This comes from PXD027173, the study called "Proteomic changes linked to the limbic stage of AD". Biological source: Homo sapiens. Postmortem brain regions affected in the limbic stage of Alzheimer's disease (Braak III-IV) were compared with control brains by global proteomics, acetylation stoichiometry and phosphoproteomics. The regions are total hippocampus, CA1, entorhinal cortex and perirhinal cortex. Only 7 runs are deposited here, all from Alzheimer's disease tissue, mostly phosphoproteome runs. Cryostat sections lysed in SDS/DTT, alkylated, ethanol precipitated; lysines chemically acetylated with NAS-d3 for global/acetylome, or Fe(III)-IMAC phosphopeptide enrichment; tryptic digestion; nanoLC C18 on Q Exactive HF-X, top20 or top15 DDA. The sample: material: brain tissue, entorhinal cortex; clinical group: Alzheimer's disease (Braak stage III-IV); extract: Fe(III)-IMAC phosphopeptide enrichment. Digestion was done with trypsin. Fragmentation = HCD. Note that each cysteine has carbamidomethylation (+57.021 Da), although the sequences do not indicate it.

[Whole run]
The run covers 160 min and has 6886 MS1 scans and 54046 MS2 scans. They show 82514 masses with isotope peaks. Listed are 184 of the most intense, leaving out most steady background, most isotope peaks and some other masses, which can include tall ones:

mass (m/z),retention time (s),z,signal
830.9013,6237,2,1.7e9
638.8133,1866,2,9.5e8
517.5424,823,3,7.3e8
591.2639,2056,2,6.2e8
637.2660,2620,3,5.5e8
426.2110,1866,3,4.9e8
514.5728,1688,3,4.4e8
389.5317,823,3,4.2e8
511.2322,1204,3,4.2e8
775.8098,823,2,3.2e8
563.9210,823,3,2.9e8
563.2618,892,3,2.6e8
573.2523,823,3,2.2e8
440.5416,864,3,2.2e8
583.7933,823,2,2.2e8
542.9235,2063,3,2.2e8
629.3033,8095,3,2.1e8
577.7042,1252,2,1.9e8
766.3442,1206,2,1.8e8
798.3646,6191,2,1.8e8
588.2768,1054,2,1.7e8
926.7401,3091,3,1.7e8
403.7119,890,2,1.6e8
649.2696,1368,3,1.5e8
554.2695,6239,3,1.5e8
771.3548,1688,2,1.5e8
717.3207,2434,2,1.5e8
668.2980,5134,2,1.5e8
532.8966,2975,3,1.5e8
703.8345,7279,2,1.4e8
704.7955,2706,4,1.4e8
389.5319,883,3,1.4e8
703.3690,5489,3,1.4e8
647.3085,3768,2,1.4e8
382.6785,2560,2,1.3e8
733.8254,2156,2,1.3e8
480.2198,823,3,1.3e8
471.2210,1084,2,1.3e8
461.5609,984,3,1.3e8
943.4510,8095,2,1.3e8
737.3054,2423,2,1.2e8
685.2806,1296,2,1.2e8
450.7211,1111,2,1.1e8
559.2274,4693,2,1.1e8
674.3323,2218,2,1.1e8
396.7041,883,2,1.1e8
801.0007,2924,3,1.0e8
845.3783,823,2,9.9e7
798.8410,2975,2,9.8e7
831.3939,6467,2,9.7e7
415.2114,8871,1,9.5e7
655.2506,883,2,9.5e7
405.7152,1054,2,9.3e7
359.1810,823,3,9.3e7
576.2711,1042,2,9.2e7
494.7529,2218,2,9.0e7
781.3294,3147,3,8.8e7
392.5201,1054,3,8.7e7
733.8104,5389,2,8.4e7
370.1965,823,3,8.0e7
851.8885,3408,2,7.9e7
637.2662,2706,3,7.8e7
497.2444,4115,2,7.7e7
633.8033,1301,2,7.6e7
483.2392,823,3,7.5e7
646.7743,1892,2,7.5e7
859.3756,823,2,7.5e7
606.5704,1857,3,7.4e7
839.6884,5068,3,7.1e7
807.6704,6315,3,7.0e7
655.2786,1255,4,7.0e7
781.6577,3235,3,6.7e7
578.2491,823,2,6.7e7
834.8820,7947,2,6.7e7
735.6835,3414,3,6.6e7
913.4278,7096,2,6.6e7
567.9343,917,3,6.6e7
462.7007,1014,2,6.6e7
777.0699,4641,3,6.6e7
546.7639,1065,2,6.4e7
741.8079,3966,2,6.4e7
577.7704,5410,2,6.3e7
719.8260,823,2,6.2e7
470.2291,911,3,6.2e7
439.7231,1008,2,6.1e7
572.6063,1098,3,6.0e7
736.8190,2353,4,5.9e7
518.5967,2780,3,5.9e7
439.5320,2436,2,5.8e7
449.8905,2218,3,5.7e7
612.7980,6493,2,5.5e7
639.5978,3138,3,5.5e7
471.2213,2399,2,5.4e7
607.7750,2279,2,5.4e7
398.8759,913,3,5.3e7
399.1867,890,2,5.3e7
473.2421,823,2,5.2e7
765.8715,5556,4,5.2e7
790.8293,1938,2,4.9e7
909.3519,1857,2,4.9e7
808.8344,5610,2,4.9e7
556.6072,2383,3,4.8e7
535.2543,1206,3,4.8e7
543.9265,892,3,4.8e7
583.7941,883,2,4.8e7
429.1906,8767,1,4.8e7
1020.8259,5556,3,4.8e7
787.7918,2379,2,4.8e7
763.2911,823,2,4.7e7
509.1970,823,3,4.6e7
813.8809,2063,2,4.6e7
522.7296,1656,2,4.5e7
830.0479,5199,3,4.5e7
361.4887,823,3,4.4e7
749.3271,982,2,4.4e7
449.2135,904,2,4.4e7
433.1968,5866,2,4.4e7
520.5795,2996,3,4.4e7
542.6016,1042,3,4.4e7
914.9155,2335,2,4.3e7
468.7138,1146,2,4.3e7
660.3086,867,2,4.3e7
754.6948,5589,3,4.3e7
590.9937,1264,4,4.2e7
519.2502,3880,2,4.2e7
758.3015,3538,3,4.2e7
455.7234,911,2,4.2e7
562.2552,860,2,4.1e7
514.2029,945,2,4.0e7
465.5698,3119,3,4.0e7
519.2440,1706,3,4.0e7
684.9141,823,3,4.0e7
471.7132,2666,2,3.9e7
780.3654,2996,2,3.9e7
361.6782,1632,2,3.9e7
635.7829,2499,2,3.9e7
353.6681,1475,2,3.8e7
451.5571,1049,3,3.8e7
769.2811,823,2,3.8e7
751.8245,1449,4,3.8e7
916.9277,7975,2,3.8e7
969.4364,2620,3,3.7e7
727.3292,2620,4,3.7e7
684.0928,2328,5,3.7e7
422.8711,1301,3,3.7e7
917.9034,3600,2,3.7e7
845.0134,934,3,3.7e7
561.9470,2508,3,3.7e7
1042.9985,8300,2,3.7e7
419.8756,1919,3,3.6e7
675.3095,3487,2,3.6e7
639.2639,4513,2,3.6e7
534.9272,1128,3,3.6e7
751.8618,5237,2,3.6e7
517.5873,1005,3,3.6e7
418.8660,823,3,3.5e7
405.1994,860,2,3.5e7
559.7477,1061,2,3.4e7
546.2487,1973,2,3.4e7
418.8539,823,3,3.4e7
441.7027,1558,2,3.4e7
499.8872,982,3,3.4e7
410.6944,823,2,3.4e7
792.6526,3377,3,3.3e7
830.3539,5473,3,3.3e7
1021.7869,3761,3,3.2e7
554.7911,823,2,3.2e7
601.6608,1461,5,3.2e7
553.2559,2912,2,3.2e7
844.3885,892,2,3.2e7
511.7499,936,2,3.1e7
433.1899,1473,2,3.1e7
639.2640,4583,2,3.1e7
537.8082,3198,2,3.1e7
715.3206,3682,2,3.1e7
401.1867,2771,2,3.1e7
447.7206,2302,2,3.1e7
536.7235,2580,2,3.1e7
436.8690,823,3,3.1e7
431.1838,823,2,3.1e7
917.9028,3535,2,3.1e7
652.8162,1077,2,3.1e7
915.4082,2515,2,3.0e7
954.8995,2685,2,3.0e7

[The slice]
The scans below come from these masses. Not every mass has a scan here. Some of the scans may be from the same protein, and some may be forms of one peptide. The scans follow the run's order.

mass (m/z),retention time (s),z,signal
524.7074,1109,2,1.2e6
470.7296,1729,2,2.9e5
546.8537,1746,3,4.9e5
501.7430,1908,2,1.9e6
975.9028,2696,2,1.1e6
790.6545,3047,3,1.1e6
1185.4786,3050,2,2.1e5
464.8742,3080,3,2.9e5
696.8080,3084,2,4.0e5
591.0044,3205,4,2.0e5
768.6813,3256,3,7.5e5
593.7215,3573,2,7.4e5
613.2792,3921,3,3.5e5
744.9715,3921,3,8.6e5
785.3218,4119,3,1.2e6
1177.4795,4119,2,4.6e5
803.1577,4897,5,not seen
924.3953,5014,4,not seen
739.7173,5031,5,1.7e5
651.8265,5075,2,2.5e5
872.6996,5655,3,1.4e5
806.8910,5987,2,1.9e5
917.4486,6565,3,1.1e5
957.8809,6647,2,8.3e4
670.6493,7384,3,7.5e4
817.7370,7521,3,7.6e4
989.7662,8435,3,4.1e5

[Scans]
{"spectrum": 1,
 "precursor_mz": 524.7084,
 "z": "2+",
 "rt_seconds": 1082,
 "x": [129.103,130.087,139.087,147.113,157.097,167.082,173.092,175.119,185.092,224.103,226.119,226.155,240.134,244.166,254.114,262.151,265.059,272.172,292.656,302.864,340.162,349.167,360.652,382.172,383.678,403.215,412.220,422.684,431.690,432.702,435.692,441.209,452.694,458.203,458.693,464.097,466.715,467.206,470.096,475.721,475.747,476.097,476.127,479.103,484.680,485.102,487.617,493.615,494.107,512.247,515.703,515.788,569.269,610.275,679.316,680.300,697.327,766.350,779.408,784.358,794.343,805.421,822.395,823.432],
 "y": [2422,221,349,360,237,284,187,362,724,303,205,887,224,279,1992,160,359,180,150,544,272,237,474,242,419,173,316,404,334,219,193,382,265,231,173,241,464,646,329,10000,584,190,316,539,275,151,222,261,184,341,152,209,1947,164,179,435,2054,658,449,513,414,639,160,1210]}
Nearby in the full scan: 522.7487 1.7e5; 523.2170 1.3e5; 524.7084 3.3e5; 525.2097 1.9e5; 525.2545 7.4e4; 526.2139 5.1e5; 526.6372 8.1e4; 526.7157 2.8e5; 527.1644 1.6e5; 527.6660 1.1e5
Fragment annotation: 175.119 (y1 +R) | 262.151 (y2 +S) | 512.247 (y4 +SY) | 569.269 (y5 +G) | 697.327 (y6 +Q) | 349.167 (y6(2+)) | 784.358 (y7 +S) | 441.209 (y8(2+) +P) | 265.059 (b2 +S(+79.97)P) | 679.316 (y6-H2O) | 680.300 (y6-NH3) | 340.162 (y6-H2O(2+)) | 766.350 (y7-H2O) | 383.678 (y7-H2O(2+)) | 167.082 (b2-H3PO4) | 254.114 (b3-H3PO4) | 382.172 (b4-H3PO4) | 475.721 (p-H3PO4(2+)) | 515.703 (p-H2O(2+)) | 157.097 (int PS-CO) | 185.092 (int PS)
Possible peptides: {"S(+79.97)PSQGSYSR": "very high"}
From: Pleckstrin homology domain-containing family A member 6 (PLEKHA6, Q9Y2H5)

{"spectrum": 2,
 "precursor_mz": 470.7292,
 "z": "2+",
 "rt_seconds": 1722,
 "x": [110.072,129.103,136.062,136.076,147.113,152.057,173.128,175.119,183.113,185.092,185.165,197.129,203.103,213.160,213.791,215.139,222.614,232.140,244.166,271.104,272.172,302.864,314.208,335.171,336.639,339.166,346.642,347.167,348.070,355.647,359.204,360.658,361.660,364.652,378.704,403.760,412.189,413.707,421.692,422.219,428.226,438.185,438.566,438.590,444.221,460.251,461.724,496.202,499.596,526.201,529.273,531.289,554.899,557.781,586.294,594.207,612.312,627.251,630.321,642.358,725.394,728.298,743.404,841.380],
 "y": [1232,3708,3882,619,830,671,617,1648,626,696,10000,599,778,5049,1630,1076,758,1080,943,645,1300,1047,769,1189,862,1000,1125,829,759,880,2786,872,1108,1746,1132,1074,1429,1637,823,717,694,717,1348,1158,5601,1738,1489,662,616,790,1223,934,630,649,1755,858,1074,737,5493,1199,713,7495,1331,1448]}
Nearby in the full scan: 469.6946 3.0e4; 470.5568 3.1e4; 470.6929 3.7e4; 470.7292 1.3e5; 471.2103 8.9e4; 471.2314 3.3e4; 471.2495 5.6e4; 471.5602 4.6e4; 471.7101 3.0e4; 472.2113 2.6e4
Fragment annotation: 175.119 (y1 +R) | 359.204 (y3 +PS) | 526.201 (y4 +S(+79.97)) | 627.251 (y5 +T) | 728.298 (y6 +T) | 364.652 (y6(2+)) | 841.380 (y7 +L) | 213.160 (b2 +VL) | 314.208 (b3 +T) | 428.226 (y4-H3PO4) | 529.273 (y5-H3PO4) | 630.321 (y6-H3PO4) | 355.647 (y6-H2O(2+)) | 743.404 (y7-H3PO4) | 412.189 (y7-H2O(2+)) | 185.165 (a2) | 461.724 (p-H2O(2+)) | 185.092 (int PS) | 197.129 (int LT-H2O) | 203.103 (int TT) | 215.139 (int LT)
Possible peptides: {"VLTTS(+79.97)PSR": "very high"}
From: Pleckstrin homology-like domain family B member 1 (PHLDB1, Q86UU1)

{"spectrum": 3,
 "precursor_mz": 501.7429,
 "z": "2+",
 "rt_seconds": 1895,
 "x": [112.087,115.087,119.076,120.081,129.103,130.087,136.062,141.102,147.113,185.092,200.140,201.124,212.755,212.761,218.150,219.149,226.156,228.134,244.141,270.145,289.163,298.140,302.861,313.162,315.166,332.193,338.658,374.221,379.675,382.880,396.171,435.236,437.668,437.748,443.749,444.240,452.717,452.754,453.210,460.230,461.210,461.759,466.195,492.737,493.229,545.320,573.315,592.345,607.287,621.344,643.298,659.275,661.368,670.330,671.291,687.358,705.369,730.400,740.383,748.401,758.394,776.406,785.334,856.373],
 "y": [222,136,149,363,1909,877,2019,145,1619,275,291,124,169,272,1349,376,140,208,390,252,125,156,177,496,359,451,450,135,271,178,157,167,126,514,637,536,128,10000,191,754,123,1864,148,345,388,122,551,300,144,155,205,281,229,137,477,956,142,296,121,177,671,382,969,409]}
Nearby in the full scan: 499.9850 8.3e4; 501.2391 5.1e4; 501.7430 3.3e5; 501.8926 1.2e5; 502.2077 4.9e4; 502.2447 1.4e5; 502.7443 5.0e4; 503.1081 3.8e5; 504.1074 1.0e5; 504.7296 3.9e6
Fragment annotation: 147.113 (y1 +K) | 218.150 (y2 +A) | 332.193 (y3 +N) | 592.345 (y5 +FL) | 244.141 (b2 +RS) | 671.291 (b5 +S(+79.97)FL) | 785.334 (b6 +N) | 856.373 (b7 +A) | 129.103 (y1-H2O) | 130.087 (y1-NH3) | 200.140 (y2-H2O) | 201.124 (y2-NH3) | 315.166 (y3-NH3) | 661.368 (y6-H3PO4) | 748.401 (y7-H3PO4) | 313.162 (b3-H3PO4) | 460.230 (b4-H3PO4) | 573.315 (b5-H3PO4) | 687.358 (b6-H3PO4) | 758.394 (b7-H3PO4) | 643.298 (a5) | 452.754 (p-H3PO4(2+)) | 492.737 (p-H2O(2+)) | 493.229 (p-NH3(2+)) | 228.134 (int LN) | 112.087 (R-NH3 immonium) | 120.081 (F immonium)
Possible peptides: {"RSS(+79.97)FLNAK": "high"}
From: Rap guanine nucleotide exchange factor 2 (RAPGEF2, Q9Y4G8)

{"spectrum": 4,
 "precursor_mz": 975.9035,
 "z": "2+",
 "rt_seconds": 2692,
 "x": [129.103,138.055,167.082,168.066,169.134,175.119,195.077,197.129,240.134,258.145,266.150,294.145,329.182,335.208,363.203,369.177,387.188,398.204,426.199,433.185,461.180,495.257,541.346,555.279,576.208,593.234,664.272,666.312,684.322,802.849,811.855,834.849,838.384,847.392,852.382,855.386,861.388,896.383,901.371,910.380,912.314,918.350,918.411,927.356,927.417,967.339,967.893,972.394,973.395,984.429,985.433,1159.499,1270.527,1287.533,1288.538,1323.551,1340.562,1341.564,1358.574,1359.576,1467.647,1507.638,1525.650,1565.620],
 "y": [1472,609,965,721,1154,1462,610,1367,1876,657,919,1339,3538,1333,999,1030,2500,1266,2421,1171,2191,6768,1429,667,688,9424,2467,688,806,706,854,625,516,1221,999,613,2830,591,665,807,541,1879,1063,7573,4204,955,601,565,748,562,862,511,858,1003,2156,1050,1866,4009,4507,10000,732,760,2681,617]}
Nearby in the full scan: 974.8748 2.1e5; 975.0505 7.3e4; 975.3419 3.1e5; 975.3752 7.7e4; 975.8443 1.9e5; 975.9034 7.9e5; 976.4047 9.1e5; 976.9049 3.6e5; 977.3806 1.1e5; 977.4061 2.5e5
Fragment annotation: 329.182 (y3 +PVN) | 593.234 (y5 +PS(+79.97)) | 664.272 (y6 +A) | 258.145 (b2 +EK) | 387.188 (b3 +E) | 555.279 (b5 +PA) | 684.322 (b6 +E) | 855.386 (b8 +GN) | 984.429 (b9 +E) | 1287.533 (b12 +SSE) | 1358.574 (b13 +A) | 398.204 (y4-H3PO4) | 495.257 (y5-H3PO4) | 576.208 (y5-NH3) | 240.134 (b2-H2O) | 369.177 (b3-H2O) | 666.312 (b6-H2O) | 1340.562 (b13-H2O) | 901.371 (b17-NH3(2+)) | 169.134 (int PV-CO) | 197.129 (int PV) | 461.180 (int PS(+79.97)PV)
Possible peptides: {"EKEPAEGNESSEAPS(+79.97)PVN": "very high"}
From: Neuronal cell adhesion molecule (NRCAM, Q92823)

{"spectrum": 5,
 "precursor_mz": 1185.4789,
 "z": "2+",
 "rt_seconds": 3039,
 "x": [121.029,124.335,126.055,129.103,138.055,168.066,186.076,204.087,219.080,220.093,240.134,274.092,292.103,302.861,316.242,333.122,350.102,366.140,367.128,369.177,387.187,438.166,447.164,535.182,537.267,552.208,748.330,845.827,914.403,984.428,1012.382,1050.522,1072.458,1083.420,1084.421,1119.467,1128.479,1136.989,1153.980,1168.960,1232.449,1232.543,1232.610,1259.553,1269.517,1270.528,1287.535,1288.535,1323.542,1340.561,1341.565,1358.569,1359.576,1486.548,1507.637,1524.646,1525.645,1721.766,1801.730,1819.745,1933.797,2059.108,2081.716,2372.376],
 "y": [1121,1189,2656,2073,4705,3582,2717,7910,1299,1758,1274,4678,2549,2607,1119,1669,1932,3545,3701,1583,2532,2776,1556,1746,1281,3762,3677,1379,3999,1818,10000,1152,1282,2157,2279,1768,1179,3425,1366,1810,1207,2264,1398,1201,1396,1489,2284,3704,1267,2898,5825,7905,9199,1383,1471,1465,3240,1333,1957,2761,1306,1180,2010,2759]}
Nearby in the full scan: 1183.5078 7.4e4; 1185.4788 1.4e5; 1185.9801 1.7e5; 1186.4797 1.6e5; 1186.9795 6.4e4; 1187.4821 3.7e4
Against scan 4, the neutral mass is about 419.15 Da heavier. Recurring here: that scan's b3, b9, b12 and b13. Moved by the same mass: that scan's y3 to 748.330 (y7 here), y5 to 1012.382 (y9 here), y6 to 1083.420 (y10 here).
Fragment annotation: 220.093 (y2 +NS) | 367.128 (y3 +M(+15.99)) | 438.166 (y4 +A) | 552.208 (y5 +N) | 748.330 (y7 +PV) | 1012.382 (y9 +PS(+79.97)) | 1083.420 (y10 +A) | 387.187 (b3 +EKE) | 984.428 (b9) | 1287.535 (b12 +SSE) | 1358.569 (b13 +A) | 350.102 (y3-NH3) | 535.182 (y5-NH3) | 914.403 (y9-H3PO4) | 240.134 (b2-H2O) | 369.177 (b3-H2O) | 537.267 (b5-H2O) | 1269.517 (b12-H2O) | 1340.561 (b13-H2O) | 1524.646 (b15-H3PO4) | 1801.730 (b17-NH3) | 219.080 (int AM(+15.99)) | 333.122 (int NAM(+15.99)) | 447.164 (int NAM(+15.99)N) | 1084.421 (y10 isotope) | 1270.528 (b12-H2O isotope) | 1359.576 (b13 isotope)
Possible peptides: {"EKEPAEGNESSEAPS(+79.97)PVNAM(+15.99)NS": "high"}
From: Neuronal cell adhesion molecule (NRCAM, Q92823)

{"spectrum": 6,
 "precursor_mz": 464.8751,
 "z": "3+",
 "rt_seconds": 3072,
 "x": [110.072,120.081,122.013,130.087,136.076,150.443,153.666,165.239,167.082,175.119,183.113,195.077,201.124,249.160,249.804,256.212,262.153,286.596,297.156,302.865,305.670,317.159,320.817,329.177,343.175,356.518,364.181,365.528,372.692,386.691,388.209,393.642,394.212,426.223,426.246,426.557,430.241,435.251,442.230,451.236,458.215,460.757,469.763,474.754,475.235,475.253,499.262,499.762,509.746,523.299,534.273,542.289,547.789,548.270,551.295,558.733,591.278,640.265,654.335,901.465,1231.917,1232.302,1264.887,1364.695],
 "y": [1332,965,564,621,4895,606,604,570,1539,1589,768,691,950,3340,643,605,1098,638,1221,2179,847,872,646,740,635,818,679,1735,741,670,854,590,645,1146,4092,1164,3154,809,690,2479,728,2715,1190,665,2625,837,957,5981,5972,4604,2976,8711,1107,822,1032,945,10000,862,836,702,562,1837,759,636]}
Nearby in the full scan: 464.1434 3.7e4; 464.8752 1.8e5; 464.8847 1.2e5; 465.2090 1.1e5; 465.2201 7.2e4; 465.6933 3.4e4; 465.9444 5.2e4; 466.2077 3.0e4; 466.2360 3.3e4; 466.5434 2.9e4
Fragment annotation: 175.119 (y1 +R) | 430.241 (y4 +PSA) | 475.235 (y8(2+)) | 317.159 (y8(3+)) | 558.733 (y9(2+) +S(+79.97)) | 499.262 (y5-H3PO4) | 426.246 (y8-H3PO4(2+)) | 509.746 (y9-H3PO4(2+)) | 591.278 (y10-H3PO4(2+)) | 249.160 (a2) | 136.076 (Y immonium)
Possible peptides: {"IYS(+79.97)PVRS(+79.97)PSAR": "very high"}
From: Pleckstrin homology domain-containing family A member 6 (PLEKHA6, Q9Y2H5)

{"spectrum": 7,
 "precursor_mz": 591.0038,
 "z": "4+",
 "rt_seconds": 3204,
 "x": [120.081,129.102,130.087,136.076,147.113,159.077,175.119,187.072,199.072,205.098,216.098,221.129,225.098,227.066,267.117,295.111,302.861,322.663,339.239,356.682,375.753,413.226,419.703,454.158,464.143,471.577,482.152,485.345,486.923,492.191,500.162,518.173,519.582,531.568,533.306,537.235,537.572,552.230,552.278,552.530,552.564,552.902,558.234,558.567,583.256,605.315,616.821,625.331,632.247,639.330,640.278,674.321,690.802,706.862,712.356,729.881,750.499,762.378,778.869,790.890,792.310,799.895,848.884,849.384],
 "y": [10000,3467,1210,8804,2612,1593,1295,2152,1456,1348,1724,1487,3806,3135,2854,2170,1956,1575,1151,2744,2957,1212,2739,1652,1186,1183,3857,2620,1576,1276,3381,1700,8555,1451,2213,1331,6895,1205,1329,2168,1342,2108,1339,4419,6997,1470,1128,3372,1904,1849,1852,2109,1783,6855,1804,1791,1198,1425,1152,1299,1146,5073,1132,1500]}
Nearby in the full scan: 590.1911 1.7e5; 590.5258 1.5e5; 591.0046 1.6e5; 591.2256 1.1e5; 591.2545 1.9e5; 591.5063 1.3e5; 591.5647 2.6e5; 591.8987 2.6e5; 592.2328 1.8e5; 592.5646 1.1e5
Fragment annotation: 147.113 (y1 +K) | 485.345 (y4 +PLK) | 750.499 (y6 +HK) | 375.753 (y6(2+)) | 533.306 (y9(2+) +AED) | 674.321 (y11(2+) +S(+79.97)D) | 848.884 (y14(2+) +GEY) | 518.173 (b5) | 129.102 (y1-H2O) | 130.087 (y1-NH3) | 625.331 (y11-H3PO4(2+)) | 706.862 (y12-H3PO4(2+)) | 799.895 (y14-H3PO4(2+)) | 227.066 (b2-H2O) | 500.162 (b5-H2O) | 339.239 (int KPL) | 120.081 (F immonium) | 136.076 (Y immonium) | 849.384 (y14(2+) isotope)
Possible peptides: {"EDDGTFGEYS(+79.97)DAEDHKPLKK": "high"}
From: Neuronal cell adhesion molecule (NRCAM, Q92823)

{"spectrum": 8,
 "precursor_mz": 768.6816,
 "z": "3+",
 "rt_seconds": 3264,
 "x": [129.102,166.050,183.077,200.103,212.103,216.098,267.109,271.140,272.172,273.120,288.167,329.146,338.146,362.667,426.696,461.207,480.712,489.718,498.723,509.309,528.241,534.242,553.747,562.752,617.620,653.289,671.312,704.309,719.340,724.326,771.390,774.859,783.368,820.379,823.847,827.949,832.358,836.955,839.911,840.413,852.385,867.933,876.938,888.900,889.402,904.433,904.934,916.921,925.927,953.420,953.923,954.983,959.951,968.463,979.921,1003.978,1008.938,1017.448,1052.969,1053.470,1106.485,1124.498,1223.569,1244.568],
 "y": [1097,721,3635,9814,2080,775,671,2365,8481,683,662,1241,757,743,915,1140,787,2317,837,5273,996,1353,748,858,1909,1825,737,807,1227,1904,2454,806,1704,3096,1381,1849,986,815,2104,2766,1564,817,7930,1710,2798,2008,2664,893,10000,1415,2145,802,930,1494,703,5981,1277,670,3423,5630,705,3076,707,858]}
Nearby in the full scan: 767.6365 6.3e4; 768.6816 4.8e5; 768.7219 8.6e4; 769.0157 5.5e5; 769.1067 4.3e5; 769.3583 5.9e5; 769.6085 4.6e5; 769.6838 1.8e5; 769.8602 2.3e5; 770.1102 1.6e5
Fragment annotation: 272.172 (y2 +PR) | 832.358 (y15(2+)) | 888.900 (y16(2+) +L) | 953.420 (y17(2+) +E) | 1017.448 (y18(2+) +Q) | 1052.969 (y19(2+) +A) | 200.103 (b2 +AQ) | 271.140 (b3 +A) | 528.241 (b5 +QE) | 719.340 (y14-H3PO4(2+)) | 783.368 (y15-H3PO4(2+)) | 823.847 (y15-NH3(2+)) | 839.911 (y16-H3PO4(2+)) | 904.433 (y17-H3PO4(2+)) | 968.463 (y18-H3PO4(2+)) | 1008.938 (y18-NH3(2+)) | 1003.978 (y19-H3PO4(2+)) | 183.077 (b2-NH3) | 889.402 (b17-NH3(2+)) | 329.146 (int AQE) | 840.413 (y16-H3PO4(2+) isotope) | 904.934 (y17-H3PO4(2+) isotope) | 953.923 (y17(2+) isotope) | 1053.470 (y19(2+) isotope)
Possible peptides: {"AQAQELQEEEERPGAGAAS(+79.97)PR": "high"}
From: IQ motif and SEC7 domain-containing protein 3 (IQSEC3, Q9UPP2)

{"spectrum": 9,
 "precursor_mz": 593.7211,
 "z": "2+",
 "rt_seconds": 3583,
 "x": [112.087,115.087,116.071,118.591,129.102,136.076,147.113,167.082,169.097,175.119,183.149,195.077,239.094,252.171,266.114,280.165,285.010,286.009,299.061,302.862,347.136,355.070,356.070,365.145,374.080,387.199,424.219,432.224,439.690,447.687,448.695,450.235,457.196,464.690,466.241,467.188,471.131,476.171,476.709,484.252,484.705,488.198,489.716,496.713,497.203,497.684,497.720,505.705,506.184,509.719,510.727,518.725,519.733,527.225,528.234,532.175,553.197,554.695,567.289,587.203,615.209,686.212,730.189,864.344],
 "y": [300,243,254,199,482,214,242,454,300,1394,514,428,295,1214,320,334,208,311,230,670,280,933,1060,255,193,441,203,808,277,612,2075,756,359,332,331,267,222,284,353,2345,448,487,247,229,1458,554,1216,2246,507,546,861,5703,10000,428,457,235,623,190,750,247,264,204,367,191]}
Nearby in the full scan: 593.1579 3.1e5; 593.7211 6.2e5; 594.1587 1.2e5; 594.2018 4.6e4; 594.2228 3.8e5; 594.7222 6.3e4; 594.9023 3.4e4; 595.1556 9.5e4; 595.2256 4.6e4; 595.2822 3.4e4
Fragment annotation: nothing assigned
Possible peptides: unassigned

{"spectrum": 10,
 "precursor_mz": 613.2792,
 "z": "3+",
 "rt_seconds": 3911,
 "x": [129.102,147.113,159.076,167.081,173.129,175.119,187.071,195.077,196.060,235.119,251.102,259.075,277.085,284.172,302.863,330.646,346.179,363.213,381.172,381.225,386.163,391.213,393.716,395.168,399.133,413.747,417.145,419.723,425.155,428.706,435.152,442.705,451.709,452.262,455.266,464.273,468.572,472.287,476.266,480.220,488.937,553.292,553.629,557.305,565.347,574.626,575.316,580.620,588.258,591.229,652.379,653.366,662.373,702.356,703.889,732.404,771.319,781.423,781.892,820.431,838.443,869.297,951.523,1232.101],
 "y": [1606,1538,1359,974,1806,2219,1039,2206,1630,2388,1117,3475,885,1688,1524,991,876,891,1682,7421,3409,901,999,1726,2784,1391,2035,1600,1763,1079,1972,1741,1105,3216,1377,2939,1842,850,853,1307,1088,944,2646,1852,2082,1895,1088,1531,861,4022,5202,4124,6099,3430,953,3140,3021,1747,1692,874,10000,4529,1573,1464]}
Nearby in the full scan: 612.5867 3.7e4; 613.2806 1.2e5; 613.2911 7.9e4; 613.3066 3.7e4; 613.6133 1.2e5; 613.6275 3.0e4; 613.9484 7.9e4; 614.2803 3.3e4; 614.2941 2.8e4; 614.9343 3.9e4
Fragment annotation: 147.113 (y1 +K) | 284.172 (y2 +H) | 381.225 (y3 +P) | 452.262 (y4 +A) | 565.347 (y5 +L) | 652.379 (y6 +S) | 781.423 (y7 +E) | 391.213 (y7(2+)) | 838.443 (y8 +G) | 419.723 (y8(2+)) | 951.523 (y9 +L) | 476.266 (y9(2+)) | 575.316 (y11(2+) +PT) | 425.155 (b3 +TRS(+79.97)) | 129.102 (y1-H2O) | 363.213 (y3-H2O) | 820.431 (y8-H2O) | 591.229 (b5-H3PO4) | 869.297 (b7-H2O) | 395.168 (b7-H3PO4(2+)) | 435.152 (b7-H2O(2+)) | 451.709 (b8-H3PO4(2+)) | 480.220 (b9-H3PO4(2+)) | 588.258 (b11-H3PO4(2+)) | 580.620 (p-H3PO4(3+)) | 159.076 (int GE-CO) | 187.071 (int GE) | 235.119 (int PH)
Possible peptides: {"TRS(+79.97)PS(+79.97)PTLGESLAPHK": "low", "T(+79.97)RSPS(+79.97)PTLGESLAPHK": "very low"}
From: Pleckstrin homology-like domain family B member 1 (PHLDB1, Q86UU1)

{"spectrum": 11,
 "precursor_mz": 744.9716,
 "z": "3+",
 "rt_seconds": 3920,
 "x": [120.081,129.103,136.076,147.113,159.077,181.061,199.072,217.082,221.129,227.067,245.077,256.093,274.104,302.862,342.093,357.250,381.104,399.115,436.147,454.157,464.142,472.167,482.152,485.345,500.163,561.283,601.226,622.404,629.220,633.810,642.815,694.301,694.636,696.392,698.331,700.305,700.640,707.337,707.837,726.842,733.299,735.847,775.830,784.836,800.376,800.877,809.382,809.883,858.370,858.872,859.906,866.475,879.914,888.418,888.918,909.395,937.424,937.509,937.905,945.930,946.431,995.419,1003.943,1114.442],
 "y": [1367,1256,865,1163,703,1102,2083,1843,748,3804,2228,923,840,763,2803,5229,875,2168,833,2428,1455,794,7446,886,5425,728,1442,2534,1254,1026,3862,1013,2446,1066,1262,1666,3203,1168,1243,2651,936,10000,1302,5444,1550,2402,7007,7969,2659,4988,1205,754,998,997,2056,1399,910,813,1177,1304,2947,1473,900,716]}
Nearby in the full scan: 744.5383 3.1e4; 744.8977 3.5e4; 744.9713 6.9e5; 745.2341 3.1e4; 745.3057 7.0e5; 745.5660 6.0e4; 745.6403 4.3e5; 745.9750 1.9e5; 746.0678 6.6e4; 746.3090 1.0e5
Against scan 7, this peptide measures about 128.09 Da lighter. Recurring here: that scan's y1. Shifted by that mass, divided by the ion's charge: that scan's y4 to 357.250 (y3 here), y6 to 622.404 (y5 here), y14(2+) to 784.836 (y13(2+) here).
Fragment annotation: 147.113 (y1 +K) | 357.250 (y3 +PL) | 485.345 (y4 +K) | 622.404 (y5 +H) | 866.475 (y7 +ED) | 937.509 (y8 +A) | 784.836 (y13(2+)) | 858.370 (y14(2+) +F) | 245.077 (b2 +ED) | 129.103 (y1-H2O) | 561.283 (y10-H3PO4(2+)) | 642.815 (y11-H3PO4(2+)) | 707.337 (y12-H3PO4(2+)) | 735.847 (y13-H3PO4(2+)) | 775.830 (y13-H2O(2+)) | 809.382 (y14-H3PO4(2+)) | 859.906 (y15-H3PO4(2+)) | 888.418 (y16-H3PO4(2+)) | 945.930 (y17-H3PO4(2+)) | 227.067 (b2-H2O) | 342.093 (b3-H2O) | 399.115 (b4-H2O) | 500.163 (b5-H2O) | 217.082 (a2) | 159.077 (int GT) | 256.093 (int DGT-H2O) | 274.104 (int DGT) | 120.081 (F immonium) | 136.076 (Y immonium) | 707.837 (y12-H3PO4(2+) isotope) | 809.883 (y14-H3PO4(2+) isotope) | 858.872 (y14(2+) isotope) | 888.918 (y16-H3PO4(2+) isotope)
Possible peptides: {"EDDGTFGEYS(+79.97)DAEDHKPLK": "very high"}
From: Neuronal cell adhesion molecule (NRCAM, Q92823)

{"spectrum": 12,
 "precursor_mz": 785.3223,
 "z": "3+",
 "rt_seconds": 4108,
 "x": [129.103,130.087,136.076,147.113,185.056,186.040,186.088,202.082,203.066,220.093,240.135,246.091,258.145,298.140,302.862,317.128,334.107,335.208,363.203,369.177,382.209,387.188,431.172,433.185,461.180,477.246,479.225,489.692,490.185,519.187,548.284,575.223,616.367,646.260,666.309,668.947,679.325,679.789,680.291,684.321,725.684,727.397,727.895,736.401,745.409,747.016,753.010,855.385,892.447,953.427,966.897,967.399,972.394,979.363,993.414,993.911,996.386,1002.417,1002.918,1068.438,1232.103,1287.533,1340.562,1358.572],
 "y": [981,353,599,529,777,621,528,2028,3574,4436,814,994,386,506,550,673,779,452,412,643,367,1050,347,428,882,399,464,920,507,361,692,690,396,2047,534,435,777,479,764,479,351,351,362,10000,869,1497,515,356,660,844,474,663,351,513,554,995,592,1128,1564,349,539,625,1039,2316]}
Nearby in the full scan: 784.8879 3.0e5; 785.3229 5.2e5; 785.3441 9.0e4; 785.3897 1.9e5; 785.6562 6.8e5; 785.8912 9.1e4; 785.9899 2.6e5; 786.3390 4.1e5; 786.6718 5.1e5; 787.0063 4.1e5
Compared with scan 5, this peptide measures about 16.00 Da lighter. Shared peaks include scan 5's b3, b12, b13 and y2. Shifted by that mass: that scan's y9 to 996.386.
Fragment annotation: 220.093 (y2 +NS) | 996.386 (y9) | 258.145 (b2 +EK) | 387.188 (b3 +E) | 684.321 (b6 +PAE) | 855.385 (b8 +GN) | 1287.533 (b12) | 1358.572 (b13 +A) | 679.789 (b13(2+)) | 966.897 (b18(2+)) | 1002.417 (b19(2+) +A) | 202.082 (y2-H2O) | 203.066 (y2-NH3) | 334.107 (y3-NH3) | 519.187 (y5-NH3) | 979.363 (y9-NH3) | 240.135 (b2-H2O) | 369.177 (b3-H2O) | 666.309 (b6-H2O) | 967.399 (b9-NH3) | 1340.562 (b13-H2O) | 953.427 (b19-H3PO4(2+)) | 993.414 (b19-H2O(2+)) | 993.911 (b19-NH3(2+)) | 186.088 (int NA) | 246.091 (int MN) | 298.140 (int EPA) | 317.128 (int NAM) | 382.209 (int PVNA) | 431.172 (int NAMN) | 461.180 (int PS(+79.97)PV) | 575.223 (int PS(+79.97)PVN) | 646.260 (int PS(+79.97)PVNA) | 680.291 (b13(2+) isotope) | 1002.918 (b19(2+) isotope)
Possible peptides: {"EKEPAEGNESSEAPS(+79.97)PVNAMNS": "high"}
From: Neuronal cell adhesion molecule (NRCAM, Q92823)

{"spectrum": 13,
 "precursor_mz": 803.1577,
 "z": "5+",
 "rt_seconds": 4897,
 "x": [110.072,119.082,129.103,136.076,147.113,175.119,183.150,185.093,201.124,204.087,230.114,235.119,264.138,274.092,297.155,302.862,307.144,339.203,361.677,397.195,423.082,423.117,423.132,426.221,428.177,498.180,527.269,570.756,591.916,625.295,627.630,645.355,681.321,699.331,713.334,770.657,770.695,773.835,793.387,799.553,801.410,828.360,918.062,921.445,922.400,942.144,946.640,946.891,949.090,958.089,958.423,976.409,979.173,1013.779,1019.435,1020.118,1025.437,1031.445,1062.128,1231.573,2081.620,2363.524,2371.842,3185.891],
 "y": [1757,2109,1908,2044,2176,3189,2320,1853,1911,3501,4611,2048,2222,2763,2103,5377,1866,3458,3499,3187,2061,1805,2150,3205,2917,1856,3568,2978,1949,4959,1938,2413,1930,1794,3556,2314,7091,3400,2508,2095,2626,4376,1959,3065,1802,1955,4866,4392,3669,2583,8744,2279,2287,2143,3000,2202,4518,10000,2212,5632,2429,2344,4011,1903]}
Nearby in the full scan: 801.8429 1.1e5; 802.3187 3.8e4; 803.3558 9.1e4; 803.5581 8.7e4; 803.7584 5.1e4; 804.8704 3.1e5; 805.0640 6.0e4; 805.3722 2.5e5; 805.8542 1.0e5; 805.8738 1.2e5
Fragment annotation: 175.119 (y1 +R) | 426.221 (y4 +GGH) | 527.269 (y5 +T) | 264.138 (y5(2+)) | 713.334 (y7 +GE) | 828.360 (y8 +D) | 570.756 (y11(2+) +PSQ) | 625.295 (b7) | 793.387 (b9 +PA) | 921.445 (b10 +Q) | 1025.437 (y10-H2O) | 799.553 (p-NH3(5+)) | 297.155 (int QPA) | 428.177 (int PSQD) | 110.072 (H immonium) | 136.076 (Y immonium)
Possible peptides: {"VPGGGEQPAQPNGWQYHS(+79.97)PSRPGSTAFPSQDGETGGHR at M+1": "moderate", "VPGGGEQPAQPNGWQYHSPS(+79.97)RPGSTAFPSQDGETGGHR at M+1": "very low", "VPGGGEQPAQPNGWQYHSPSRPGS(+79.97)TAFPSQDGETGGHR at M+1": "very low"}
From: Pleckstrin homology domain-containing family A member 6 (PLEKHA6, Q9Y2H5), if the peptide is right

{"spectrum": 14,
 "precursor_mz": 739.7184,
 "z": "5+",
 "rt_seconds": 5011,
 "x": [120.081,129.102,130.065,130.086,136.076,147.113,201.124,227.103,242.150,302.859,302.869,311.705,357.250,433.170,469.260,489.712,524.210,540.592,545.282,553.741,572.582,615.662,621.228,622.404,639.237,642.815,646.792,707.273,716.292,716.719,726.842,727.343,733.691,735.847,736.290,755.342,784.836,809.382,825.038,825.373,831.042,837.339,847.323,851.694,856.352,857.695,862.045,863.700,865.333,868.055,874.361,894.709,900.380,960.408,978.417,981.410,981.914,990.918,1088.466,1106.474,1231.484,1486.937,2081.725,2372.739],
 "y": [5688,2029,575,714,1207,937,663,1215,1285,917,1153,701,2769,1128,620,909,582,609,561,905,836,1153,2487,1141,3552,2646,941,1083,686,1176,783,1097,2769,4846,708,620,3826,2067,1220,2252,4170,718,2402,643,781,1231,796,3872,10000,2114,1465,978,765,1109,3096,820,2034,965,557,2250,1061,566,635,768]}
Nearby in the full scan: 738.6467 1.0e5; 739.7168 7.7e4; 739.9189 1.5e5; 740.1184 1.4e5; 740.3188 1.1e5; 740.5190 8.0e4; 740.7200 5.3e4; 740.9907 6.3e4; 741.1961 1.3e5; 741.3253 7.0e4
Relative to scan 11, the neutral mass is about 1461.66 Da heavier. Shared peaks include scan 11's y1, y3, y5 and y13(2+).
Fragment annotation: 147.113 (y1 +K) | 357.250 (y3 +PL) | 622.404 (y5 +HK) | 311.705 (y5(2+)) | 469.260 (y8(2+) +AED) | 784.836 (y13(2+)) | 572.582 (y14(3+) +F) | 863.700 (y22(3+)) | 524.210 (b5) | 639.237 (b6 +D) | 736.290 (b7 +P) | 865.333 (b8 +E) | 433.170 (b8(2+)) | 978.417 (b9 +I) | 489.712 (b9(2+)) | 1106.474 (b10 +Q) | 553.741 (b10(2+)) | 129.102 (y1-H2O) | 130.086 (y1-NH3) | 642.815 (y11-H3PO4(2+)) | 735.847 (y13-H3PO4(2+)) | 809.382 (y14-H3PO4(2+)) | 900.380 (y15-NH3(2+)) | 621.228 (b6-H2O) | 847.323 (b8-H2O) | 960.408 (b9-H2O) | 1088.466 (b10-H2O) | 981.410 (b18-H2O(2+)) | 981.914 (b18-NH3(2+)) | 837.339 (a8) | 227.103 (int PE) | 242.150 (int IQ) | 716.292 (int PMKEDD) | 120.081 (F immonium) | 136.076 (Y immonium)
Possible peptides: {"EDAHADPEIQPMKEDDGTFGEYS(+79.97)DAEDHKPLK": "high"}
From: Neuronal cell adhesion molecule (NRCAM, Q92823)

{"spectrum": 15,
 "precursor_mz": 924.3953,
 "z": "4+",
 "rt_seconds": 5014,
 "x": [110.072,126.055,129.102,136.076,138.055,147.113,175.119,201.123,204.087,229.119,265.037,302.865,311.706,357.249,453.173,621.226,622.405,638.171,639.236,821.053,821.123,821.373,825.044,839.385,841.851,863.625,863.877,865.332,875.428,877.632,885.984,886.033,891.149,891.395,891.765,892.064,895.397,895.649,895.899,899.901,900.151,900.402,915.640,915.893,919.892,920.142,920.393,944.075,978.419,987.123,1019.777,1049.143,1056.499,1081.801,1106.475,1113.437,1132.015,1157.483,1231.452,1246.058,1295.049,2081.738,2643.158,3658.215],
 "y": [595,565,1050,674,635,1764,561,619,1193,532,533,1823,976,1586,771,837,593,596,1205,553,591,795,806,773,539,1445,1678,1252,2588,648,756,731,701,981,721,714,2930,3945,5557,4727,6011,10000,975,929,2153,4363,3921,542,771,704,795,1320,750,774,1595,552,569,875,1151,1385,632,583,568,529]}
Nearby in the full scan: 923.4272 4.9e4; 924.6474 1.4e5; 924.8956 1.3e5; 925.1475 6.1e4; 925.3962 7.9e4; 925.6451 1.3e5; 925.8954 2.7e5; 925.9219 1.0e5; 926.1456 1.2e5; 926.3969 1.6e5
Same neutral mass as scan 14, at another charge and at about the same time. The peaks in common include that scan's b6, b8, b9, b10, y1, y3, y5 and y5(2+).
Fragment annotation: 147.113 (y1 +K) | 357.249 (y3 +PL) | 622.405 (y5 +HK) | 311.706 (y5(2+)) | 1295.049 (y22(2+)) | 944.075 (y24(3+) +IQ) | 453.173 (b4) | 639.236 (b6 +AD) | 865.332 (b8 +PE) | 978.419 (b9 +I) | 1106.475 (b10 +Q) | 1113.437 (b29(3+)) | 129.102 (y1-H2O) | 1132.015 (y20-H3PO4(2+)) | 1246.058 (y22-H3PO4(2+)) | 621.226 (b6-H2O) | 899.901 (p-H3PO4(4+)) | 919.892 (p-H2O(4+)) | 920.142 (p-NH3(4+)) | 110.072 (H immonium) | 136.076 (Y immonium) | 900.151 (p-H3PO4(4+) isotope) | 900.402 (p-H3PO4(4+) 2nd isotope) | 920.393 (p-NH3(4+) isotope)
Possible peptides: {"EDAHADPEIQPMKEDDGTFGEYS(+79.97)DAEDHKPLK": "low", "EDAHADPEIQPMKEDDGT(+79.97)FGEYSDAEDHKPLK": "very low"}
From: Neuronal cell adhesion molecule (NRCAM, Q92823)

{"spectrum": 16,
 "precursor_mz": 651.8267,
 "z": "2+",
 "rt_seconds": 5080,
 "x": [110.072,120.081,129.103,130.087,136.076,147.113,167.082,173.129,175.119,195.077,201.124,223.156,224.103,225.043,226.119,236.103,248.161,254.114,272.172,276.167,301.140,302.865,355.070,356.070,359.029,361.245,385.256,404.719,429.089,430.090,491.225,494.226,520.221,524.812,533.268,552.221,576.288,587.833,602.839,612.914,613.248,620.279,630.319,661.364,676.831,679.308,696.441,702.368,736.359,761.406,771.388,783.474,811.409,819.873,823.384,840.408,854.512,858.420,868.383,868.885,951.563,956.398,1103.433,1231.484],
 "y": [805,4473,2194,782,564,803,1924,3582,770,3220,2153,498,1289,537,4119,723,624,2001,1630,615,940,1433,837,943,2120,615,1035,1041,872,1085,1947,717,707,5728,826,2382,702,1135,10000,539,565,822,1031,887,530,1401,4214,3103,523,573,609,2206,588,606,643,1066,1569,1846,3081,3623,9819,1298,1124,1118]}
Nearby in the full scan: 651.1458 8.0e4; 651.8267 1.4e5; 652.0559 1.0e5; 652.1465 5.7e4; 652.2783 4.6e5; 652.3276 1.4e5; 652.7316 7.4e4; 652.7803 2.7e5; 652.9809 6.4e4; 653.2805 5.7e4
Fragment annotation: 175.119 (y1 +R) | 272.172 (y2 +P) | 385.256 (y3 +I) | 696.441 (y6 +PTI) | 783.474 (y7 +S) | 854.512 (y8 +A) | 951.563 (y9 +P) | 524.812 (y10(2+) +P) | 254.114 (b3-H3PO4) | 602.839 (p-H3PO4(2+))
Possible peptides: {"SS(+79.97)PPASPTIIPR": "moderate", "S(+79.97)SPPASPTIIPR": "very low"}
From: Mitogen-activated protein kinase kinase kinase 9 (MAP3K9, P80192)

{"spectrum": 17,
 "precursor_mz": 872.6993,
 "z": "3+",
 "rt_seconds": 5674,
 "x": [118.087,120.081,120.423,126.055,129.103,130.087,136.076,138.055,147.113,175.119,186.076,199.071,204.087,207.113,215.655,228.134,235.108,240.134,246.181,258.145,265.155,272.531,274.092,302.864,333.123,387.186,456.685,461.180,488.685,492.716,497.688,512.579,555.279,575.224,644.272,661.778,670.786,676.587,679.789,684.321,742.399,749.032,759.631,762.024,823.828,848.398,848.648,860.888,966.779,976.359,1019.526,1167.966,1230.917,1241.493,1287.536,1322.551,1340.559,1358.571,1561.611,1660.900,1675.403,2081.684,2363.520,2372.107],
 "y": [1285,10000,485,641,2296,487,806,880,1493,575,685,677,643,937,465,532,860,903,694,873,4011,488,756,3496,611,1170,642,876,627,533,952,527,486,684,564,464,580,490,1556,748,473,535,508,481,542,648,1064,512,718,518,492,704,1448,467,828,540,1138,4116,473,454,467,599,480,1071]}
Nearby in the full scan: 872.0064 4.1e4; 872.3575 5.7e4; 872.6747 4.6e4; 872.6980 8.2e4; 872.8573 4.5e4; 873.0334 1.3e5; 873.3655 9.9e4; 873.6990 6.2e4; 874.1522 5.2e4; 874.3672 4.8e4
Against scan 5, the neutral mass is about 246.13 Da heavier. Shared peaks include scan 5's b3, b12 and b13.
Fragment annotation: 118.087 (y1 +V) | 265.155 (y2 +F) | 258.145 (b2 +EK) | 387.186 (b3 +E) | 555.279 (b5 +PA) | 684.321 (b6 +E) | 492.716 (b9(2+) +GNE) | 1287.536 (b12 +SSE) | 644.272 (b12(2+)) | 1358.571 (b13 +A) | 679.789 (b13(2+)) | 1241.493 (y11-NH3) | 240.134 (b2-H2O) | 1340.559 (b13-H2O) | 670.786 (b13-H2O(2+)) | 860.888 (b17-H3PO4(2+)) | 1167.966 (b22-NH3(2+)) | 207.113 (int SF-CO) | 235.108 (int SF) | 333.123 (int NAM(+15.99)) | 461.180 (int PS(+79.97)PV) | 575.224 (int PS(+79.97)PVN) | 120.081 (F immonium)
Possible peptides: {"EKEPAEGNESSEAPS(+79.97)PVNAM(+15.99)NSFV": "high"}
From: Neuronal cell adhesion molecule (NRCAM, Q92823)

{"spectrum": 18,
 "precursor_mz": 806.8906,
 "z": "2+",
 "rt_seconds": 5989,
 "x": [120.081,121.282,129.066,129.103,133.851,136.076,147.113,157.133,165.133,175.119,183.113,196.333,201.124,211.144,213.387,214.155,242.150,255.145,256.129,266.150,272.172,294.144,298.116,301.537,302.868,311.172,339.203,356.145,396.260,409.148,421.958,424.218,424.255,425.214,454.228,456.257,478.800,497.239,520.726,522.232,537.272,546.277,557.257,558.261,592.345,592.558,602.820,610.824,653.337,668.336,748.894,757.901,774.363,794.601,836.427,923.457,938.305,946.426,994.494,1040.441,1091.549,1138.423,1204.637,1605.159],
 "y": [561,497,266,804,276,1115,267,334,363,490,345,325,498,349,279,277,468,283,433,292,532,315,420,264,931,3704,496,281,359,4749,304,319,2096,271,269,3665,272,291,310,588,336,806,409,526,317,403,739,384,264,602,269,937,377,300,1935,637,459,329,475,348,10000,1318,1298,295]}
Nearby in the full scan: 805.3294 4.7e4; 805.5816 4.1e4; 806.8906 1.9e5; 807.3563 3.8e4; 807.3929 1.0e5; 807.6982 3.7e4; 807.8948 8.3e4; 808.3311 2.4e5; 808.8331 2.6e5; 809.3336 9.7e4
Fragment annotation: 175.119 (y1 +R) | 272.172 (y2 +P) | 456.257 (y4 +PS) | 668.336 (y6 +PD) | 836.427 (y8 +PA) | 923.457 (y9 +S) | 994.494 (y10 +A) | 1091.549 (y11 +P) | 546.277 (y11(2+)) | 1204.637 (y12 +L) | 602.820 (y12(2+)) | 409.148 (b3 +S(+79.97)LQ) | 522.232 (b4 +L) | 255.145 (y2-NH3) | 537.272 (y11-H2O(2+)) | 183.113 (b2-H3PO4) | 311.172 (b3-H3PO4) | 424.255 (b4-H3PO4) | 592.345 (b6-H3PO4) | 757.901 (p-H3PO4(2+)) | 211.144 (int LP) | 214.155 (int LQ-CO) | 242.150 (int LQ) | 256.129 (int PAS) | 266.150 (int PAP) | 339.203 (int QLP) | 424.218 (int PASPA)
Possible peptides: {"S(+79.97)LQLPASPAPDPSPR": "very high"}
From: Pleckstrin homology domain-containing family A member 6 (PLEKHA6, Q9Y2H5)

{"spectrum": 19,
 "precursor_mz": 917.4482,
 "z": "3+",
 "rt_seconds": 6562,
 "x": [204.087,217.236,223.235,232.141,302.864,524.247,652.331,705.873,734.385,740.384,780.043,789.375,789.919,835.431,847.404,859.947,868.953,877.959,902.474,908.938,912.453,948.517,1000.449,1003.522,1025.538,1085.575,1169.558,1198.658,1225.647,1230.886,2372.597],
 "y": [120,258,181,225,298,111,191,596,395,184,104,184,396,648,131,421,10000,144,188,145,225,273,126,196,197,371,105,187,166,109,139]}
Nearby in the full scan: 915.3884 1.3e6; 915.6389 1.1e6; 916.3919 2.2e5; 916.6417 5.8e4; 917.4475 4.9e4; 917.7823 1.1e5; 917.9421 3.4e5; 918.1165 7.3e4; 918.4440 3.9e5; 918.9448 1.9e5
Fragment annotation: 912.453 (y9) | 1025.538 (y10 +L) | 1225.647 (y12 +TV) | 705.873 (y14(2+) +NA)
Possible peptides: {"WRS(+79.97)LGSLSQGSTNATVLDVAQTGGHK": "very low", "WRSLGS(+79.97)LSQGSTNATVLDVAQTGGHK": "very low", "WRSLGSLS(+79.97)QGSTNATVLDVAQTGGHK": "very low", "WRSLGSLSQGS(+79.97)TNATVLDVAQTGGHK": "very low"}
From: Rap guanine nucleotide exchange factor 2 (RAPGEF2, Q9Y4G8), if the peptide is right

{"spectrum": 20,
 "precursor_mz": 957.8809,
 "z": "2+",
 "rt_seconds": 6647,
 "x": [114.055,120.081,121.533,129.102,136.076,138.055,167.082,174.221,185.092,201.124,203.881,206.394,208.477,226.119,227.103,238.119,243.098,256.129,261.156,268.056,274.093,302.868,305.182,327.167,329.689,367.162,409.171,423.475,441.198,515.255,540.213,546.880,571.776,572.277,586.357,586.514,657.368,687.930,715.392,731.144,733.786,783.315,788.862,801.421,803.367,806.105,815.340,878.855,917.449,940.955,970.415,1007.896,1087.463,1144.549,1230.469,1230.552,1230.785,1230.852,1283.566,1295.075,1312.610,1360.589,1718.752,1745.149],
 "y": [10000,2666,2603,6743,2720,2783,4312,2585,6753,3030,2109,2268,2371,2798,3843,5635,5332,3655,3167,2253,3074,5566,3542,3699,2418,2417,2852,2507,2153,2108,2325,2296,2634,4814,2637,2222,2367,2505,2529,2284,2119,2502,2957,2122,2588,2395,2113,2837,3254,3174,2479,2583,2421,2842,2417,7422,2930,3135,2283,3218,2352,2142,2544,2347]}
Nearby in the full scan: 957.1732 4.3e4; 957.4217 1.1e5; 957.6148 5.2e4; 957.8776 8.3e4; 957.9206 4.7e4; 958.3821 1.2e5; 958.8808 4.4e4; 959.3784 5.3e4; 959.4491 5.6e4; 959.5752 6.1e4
Fragment annotation: nothing assigned
Possible peptides: none found

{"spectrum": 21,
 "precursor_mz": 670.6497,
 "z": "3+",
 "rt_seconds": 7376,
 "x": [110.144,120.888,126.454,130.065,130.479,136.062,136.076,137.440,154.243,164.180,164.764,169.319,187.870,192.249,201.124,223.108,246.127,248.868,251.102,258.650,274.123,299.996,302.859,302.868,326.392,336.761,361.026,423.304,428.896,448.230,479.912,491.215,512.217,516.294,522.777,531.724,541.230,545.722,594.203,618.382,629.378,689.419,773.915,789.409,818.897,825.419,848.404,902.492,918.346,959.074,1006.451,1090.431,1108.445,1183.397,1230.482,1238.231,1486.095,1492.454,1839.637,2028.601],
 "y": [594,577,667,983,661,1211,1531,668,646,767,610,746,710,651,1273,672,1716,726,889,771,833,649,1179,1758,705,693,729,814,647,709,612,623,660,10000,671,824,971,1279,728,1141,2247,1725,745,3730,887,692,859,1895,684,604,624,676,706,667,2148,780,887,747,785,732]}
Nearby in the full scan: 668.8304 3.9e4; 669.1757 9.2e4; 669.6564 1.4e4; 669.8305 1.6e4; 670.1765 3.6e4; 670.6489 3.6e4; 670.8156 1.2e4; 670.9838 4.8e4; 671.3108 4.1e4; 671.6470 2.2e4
Fragment annotation: 516.294 (y4) | 258.650 (y4(2+)) | 629.378 (y5 +I) | 789.409 (y6 +C) | 902.492 (y7 +L) | 1108.445 (b9) | 448.230 (b4-H3PO4) | 1090.431 (b9-H2O) | 545.722 (b9-H2O(2+)) | 136.076 (Y immonium)
Possible peptides: {"LQHS(+79.97)PSQSYLCIPFPR": "moderate", "LQHSPS(+79.97)QSYLCIPFPR": "very low", "LQHSPSQS(+79.97)YLCIPFPR": "very low"}
From: Mitogen-activated protein kinase kinase kinase 9 (MAP3K9, P80192)

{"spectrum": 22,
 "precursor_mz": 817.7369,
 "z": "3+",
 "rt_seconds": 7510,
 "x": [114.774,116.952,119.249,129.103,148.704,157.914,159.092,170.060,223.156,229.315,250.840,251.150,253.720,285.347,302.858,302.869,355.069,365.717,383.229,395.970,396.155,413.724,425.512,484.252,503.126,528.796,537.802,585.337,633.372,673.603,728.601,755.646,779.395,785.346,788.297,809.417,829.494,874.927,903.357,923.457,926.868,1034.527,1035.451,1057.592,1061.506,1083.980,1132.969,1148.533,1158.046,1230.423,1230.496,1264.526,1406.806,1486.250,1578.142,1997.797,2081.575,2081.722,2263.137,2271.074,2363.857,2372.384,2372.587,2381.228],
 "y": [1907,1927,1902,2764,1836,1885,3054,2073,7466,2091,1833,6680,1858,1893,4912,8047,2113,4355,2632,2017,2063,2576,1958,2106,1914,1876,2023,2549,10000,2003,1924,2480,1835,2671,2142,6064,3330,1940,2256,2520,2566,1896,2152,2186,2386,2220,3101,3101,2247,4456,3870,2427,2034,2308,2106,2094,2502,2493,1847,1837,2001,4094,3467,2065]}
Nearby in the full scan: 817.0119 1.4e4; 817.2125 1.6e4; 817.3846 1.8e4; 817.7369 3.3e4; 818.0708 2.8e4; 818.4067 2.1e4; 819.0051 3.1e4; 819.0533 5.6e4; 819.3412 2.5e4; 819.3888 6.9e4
Fragment annotation: 484.252 (y4) | 809.417 (y7 +PDL) | 923.457 (y8 +N) | 1264.526 (y11 +S(+79.97)SS) | 251.150 (b2 +HI) | 633.372 (b6) | 365.717 (b7(2+) +P) | 829.494 (b8 +V) | 537.802 (b11(2+) +SGT) | 528.796 (b11-H2O(2+)) | 585.337 (b12-H2O(2+)) | 223.156 (a2) | 383.229 (int IPTA)
Possible peptides: {"HIPTALPVSGTLS(+79.97)SSNPDLLQSH": "very low", "HIPTALPVSGTLSS(+79.97)SNPDLLQSH": "very low", "HIPTALPVSGTLSSS(+79.97)NPDLLQSH": "very low", "HIPTALPVS(+79.97)GTLSSSNPDLLQSH": "very low"}
From: Rap guanine nucleotide exchange factor 2 (RAPGEF2, Q9Y4G8), if the peptide is right

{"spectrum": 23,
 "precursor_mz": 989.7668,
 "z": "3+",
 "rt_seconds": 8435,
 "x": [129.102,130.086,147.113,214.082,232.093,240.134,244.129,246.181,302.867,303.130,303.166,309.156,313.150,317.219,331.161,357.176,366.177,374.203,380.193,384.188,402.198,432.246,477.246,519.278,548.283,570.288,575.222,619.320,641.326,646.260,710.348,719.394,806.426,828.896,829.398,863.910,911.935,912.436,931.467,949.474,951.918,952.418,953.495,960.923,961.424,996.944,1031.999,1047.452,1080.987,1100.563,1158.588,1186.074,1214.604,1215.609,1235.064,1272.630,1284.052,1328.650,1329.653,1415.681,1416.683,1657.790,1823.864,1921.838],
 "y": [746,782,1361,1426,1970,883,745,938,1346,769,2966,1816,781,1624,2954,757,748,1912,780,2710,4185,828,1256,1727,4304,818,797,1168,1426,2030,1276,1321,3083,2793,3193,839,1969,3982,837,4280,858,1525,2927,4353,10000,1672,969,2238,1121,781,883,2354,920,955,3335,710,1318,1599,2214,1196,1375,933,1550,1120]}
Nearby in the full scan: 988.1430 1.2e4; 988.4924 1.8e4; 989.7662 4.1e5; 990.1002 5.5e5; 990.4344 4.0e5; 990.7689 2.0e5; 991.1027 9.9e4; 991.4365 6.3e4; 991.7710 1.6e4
Fragment annotation: 147.113 (y1 +K) | 1047.452 (y8) | 828.896 (b13(2+)) | 960.923 (b15(2+) +PS(+79.97)) | 129.102 (y1-H2O) | 130.086 (y1-NH3) | 911.935 (b15-H3PO4(2+)) | 951.918 (b15-H2O(2+)) | 829.398 (b13(2+) isotope) | 912.436 (b15-H3PO4(2+) isotope) | 952.418 (b15-H2O(2+) isotope)
Possible peptides: {"T(+79.97)HLVEHLHLHFPDPS(+79.97)LQCPNCQK": "low"}
From: Zinc finger protein 142 (ZNF142, P52746), if the peptide is right

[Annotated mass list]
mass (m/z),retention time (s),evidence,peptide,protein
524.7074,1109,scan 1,S(+79.97)PSQGSYSR,PLEKHA6
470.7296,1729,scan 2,VLTTS(+79.97)PSR,PHLDB1
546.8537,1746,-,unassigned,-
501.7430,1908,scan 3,RSS(+79.97)FLNAK,RAPGEF2
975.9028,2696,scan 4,EKEPAEGNESSEAPS(+79.97)PVN,NRCAM
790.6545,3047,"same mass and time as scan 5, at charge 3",EKEPAEGNESSEAPS(+79.97)PVNAM(+15.99)NS,NRCAM
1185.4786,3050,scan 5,EKEPAEGNESSEAPS(+79.97)PVNAM(+15.99)NS,NRCAM
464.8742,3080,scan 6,IYS(+79.97)PVRS(+79.97)PSAR,PLEKHA6
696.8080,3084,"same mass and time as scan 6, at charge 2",IYS(+79.97)PVRS(+79.97)PSAR,PLEKHA6
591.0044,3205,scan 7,EDDGTFGEYS(+79.97)DAEDHKPLKK,NRCAM
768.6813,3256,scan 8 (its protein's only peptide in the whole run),AQAQELQEEEERPGAGAAS(+79.97)PR,IQSEC3 (rests on one peptide)
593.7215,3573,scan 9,unassigned,-
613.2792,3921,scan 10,TRS(+79.97)PS(+79.97)PTLGESLAPHK (site uncertain),PHLDB1
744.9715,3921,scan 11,EDDGTFGEYS(+79.97)DAEDHKPLK,NRCAM
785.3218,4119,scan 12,EKEPAEGNESSEAPS(+79.97)PVNAMNS,NRCAM
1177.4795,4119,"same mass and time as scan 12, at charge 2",EKEPAEGNESSEAPS(+79.97)PVNAMNS,NRCAM
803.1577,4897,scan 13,VPGGGEQPAQPNGWQYHS(+79.97)PSRPGSTAFPSQDGETGGHR at M+1 (uncertain),"PLEKHA6, if the peptide is right"
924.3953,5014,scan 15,EDAHADPEIQPMKEDDGTFGEYS(+79.97)DAEDHKPLK (site uncertain),NRCAM
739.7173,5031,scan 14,EDAHADPEIQPMKEDDGTFGEYS(+79.97)DAEDHKPLK,NRCAM
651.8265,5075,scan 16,SS(+79.97)PPASPTIIPR (site uncertain),MAP3K9
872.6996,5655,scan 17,EKEPAEGNESSEAPS(+79.97)PVNAM(+15.99)NSFV,NRCAM
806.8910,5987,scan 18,S(+79.97)LQLPASPAPDPSPR,PLEKHA6
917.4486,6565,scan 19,WRS(+79.97)LGSLSQGSTNATVLDVAQTGGHK (only a guess),"RAPGEF2, if the peptide is right"
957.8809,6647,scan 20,unassigned,-
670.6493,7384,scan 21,LQHS(+79.97)PSQSYLCIPFPR (site uncertain),MAP3K9
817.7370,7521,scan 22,HIPTALPVSGTLS(+79.97)SSNPDLLQSH (only a guess),"RAPGEF2, if the peptide is right"
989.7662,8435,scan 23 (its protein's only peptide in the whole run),T(+79.97)HLVEHLHLHFPDPS(+79.97)LQCPNCQK (uncertain),"ZNF142, if the peptide is right (rests on one peptide)"

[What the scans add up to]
- Scans 1, 6 and 18: 3 peptides of Pleckstrin homology domain-containing family A member 6 (PLEKHA6, Q9Y2H5). These scans cover residues 459-467, 470-480 and 842-856 of its 1048 residues. Scan 13 may belong here too.
- Scans 2 and 10: 2 peptides of Pleckstrin homology-like domain family B member 1 (PHLDB1, Q86UU1). These scans cover residues 415-422 and 516-531 of its 1377 residues.
- Scans 4, 5, 7, 11, 12, 14, 15 and 17: 6 peptides of Neuronal cell adhesion molecule (NRCAM, Q92823). These scans cover residues 1204-1236 and 1281-1304 of its 1304 residues.
- Scans 16 and 21: 2 peptides of Mitogen-activated protein kinase kinase kinase 9 (MAP3K9, P80192). These scans cover residues 547-558 and 690-705 of its 1104 residues.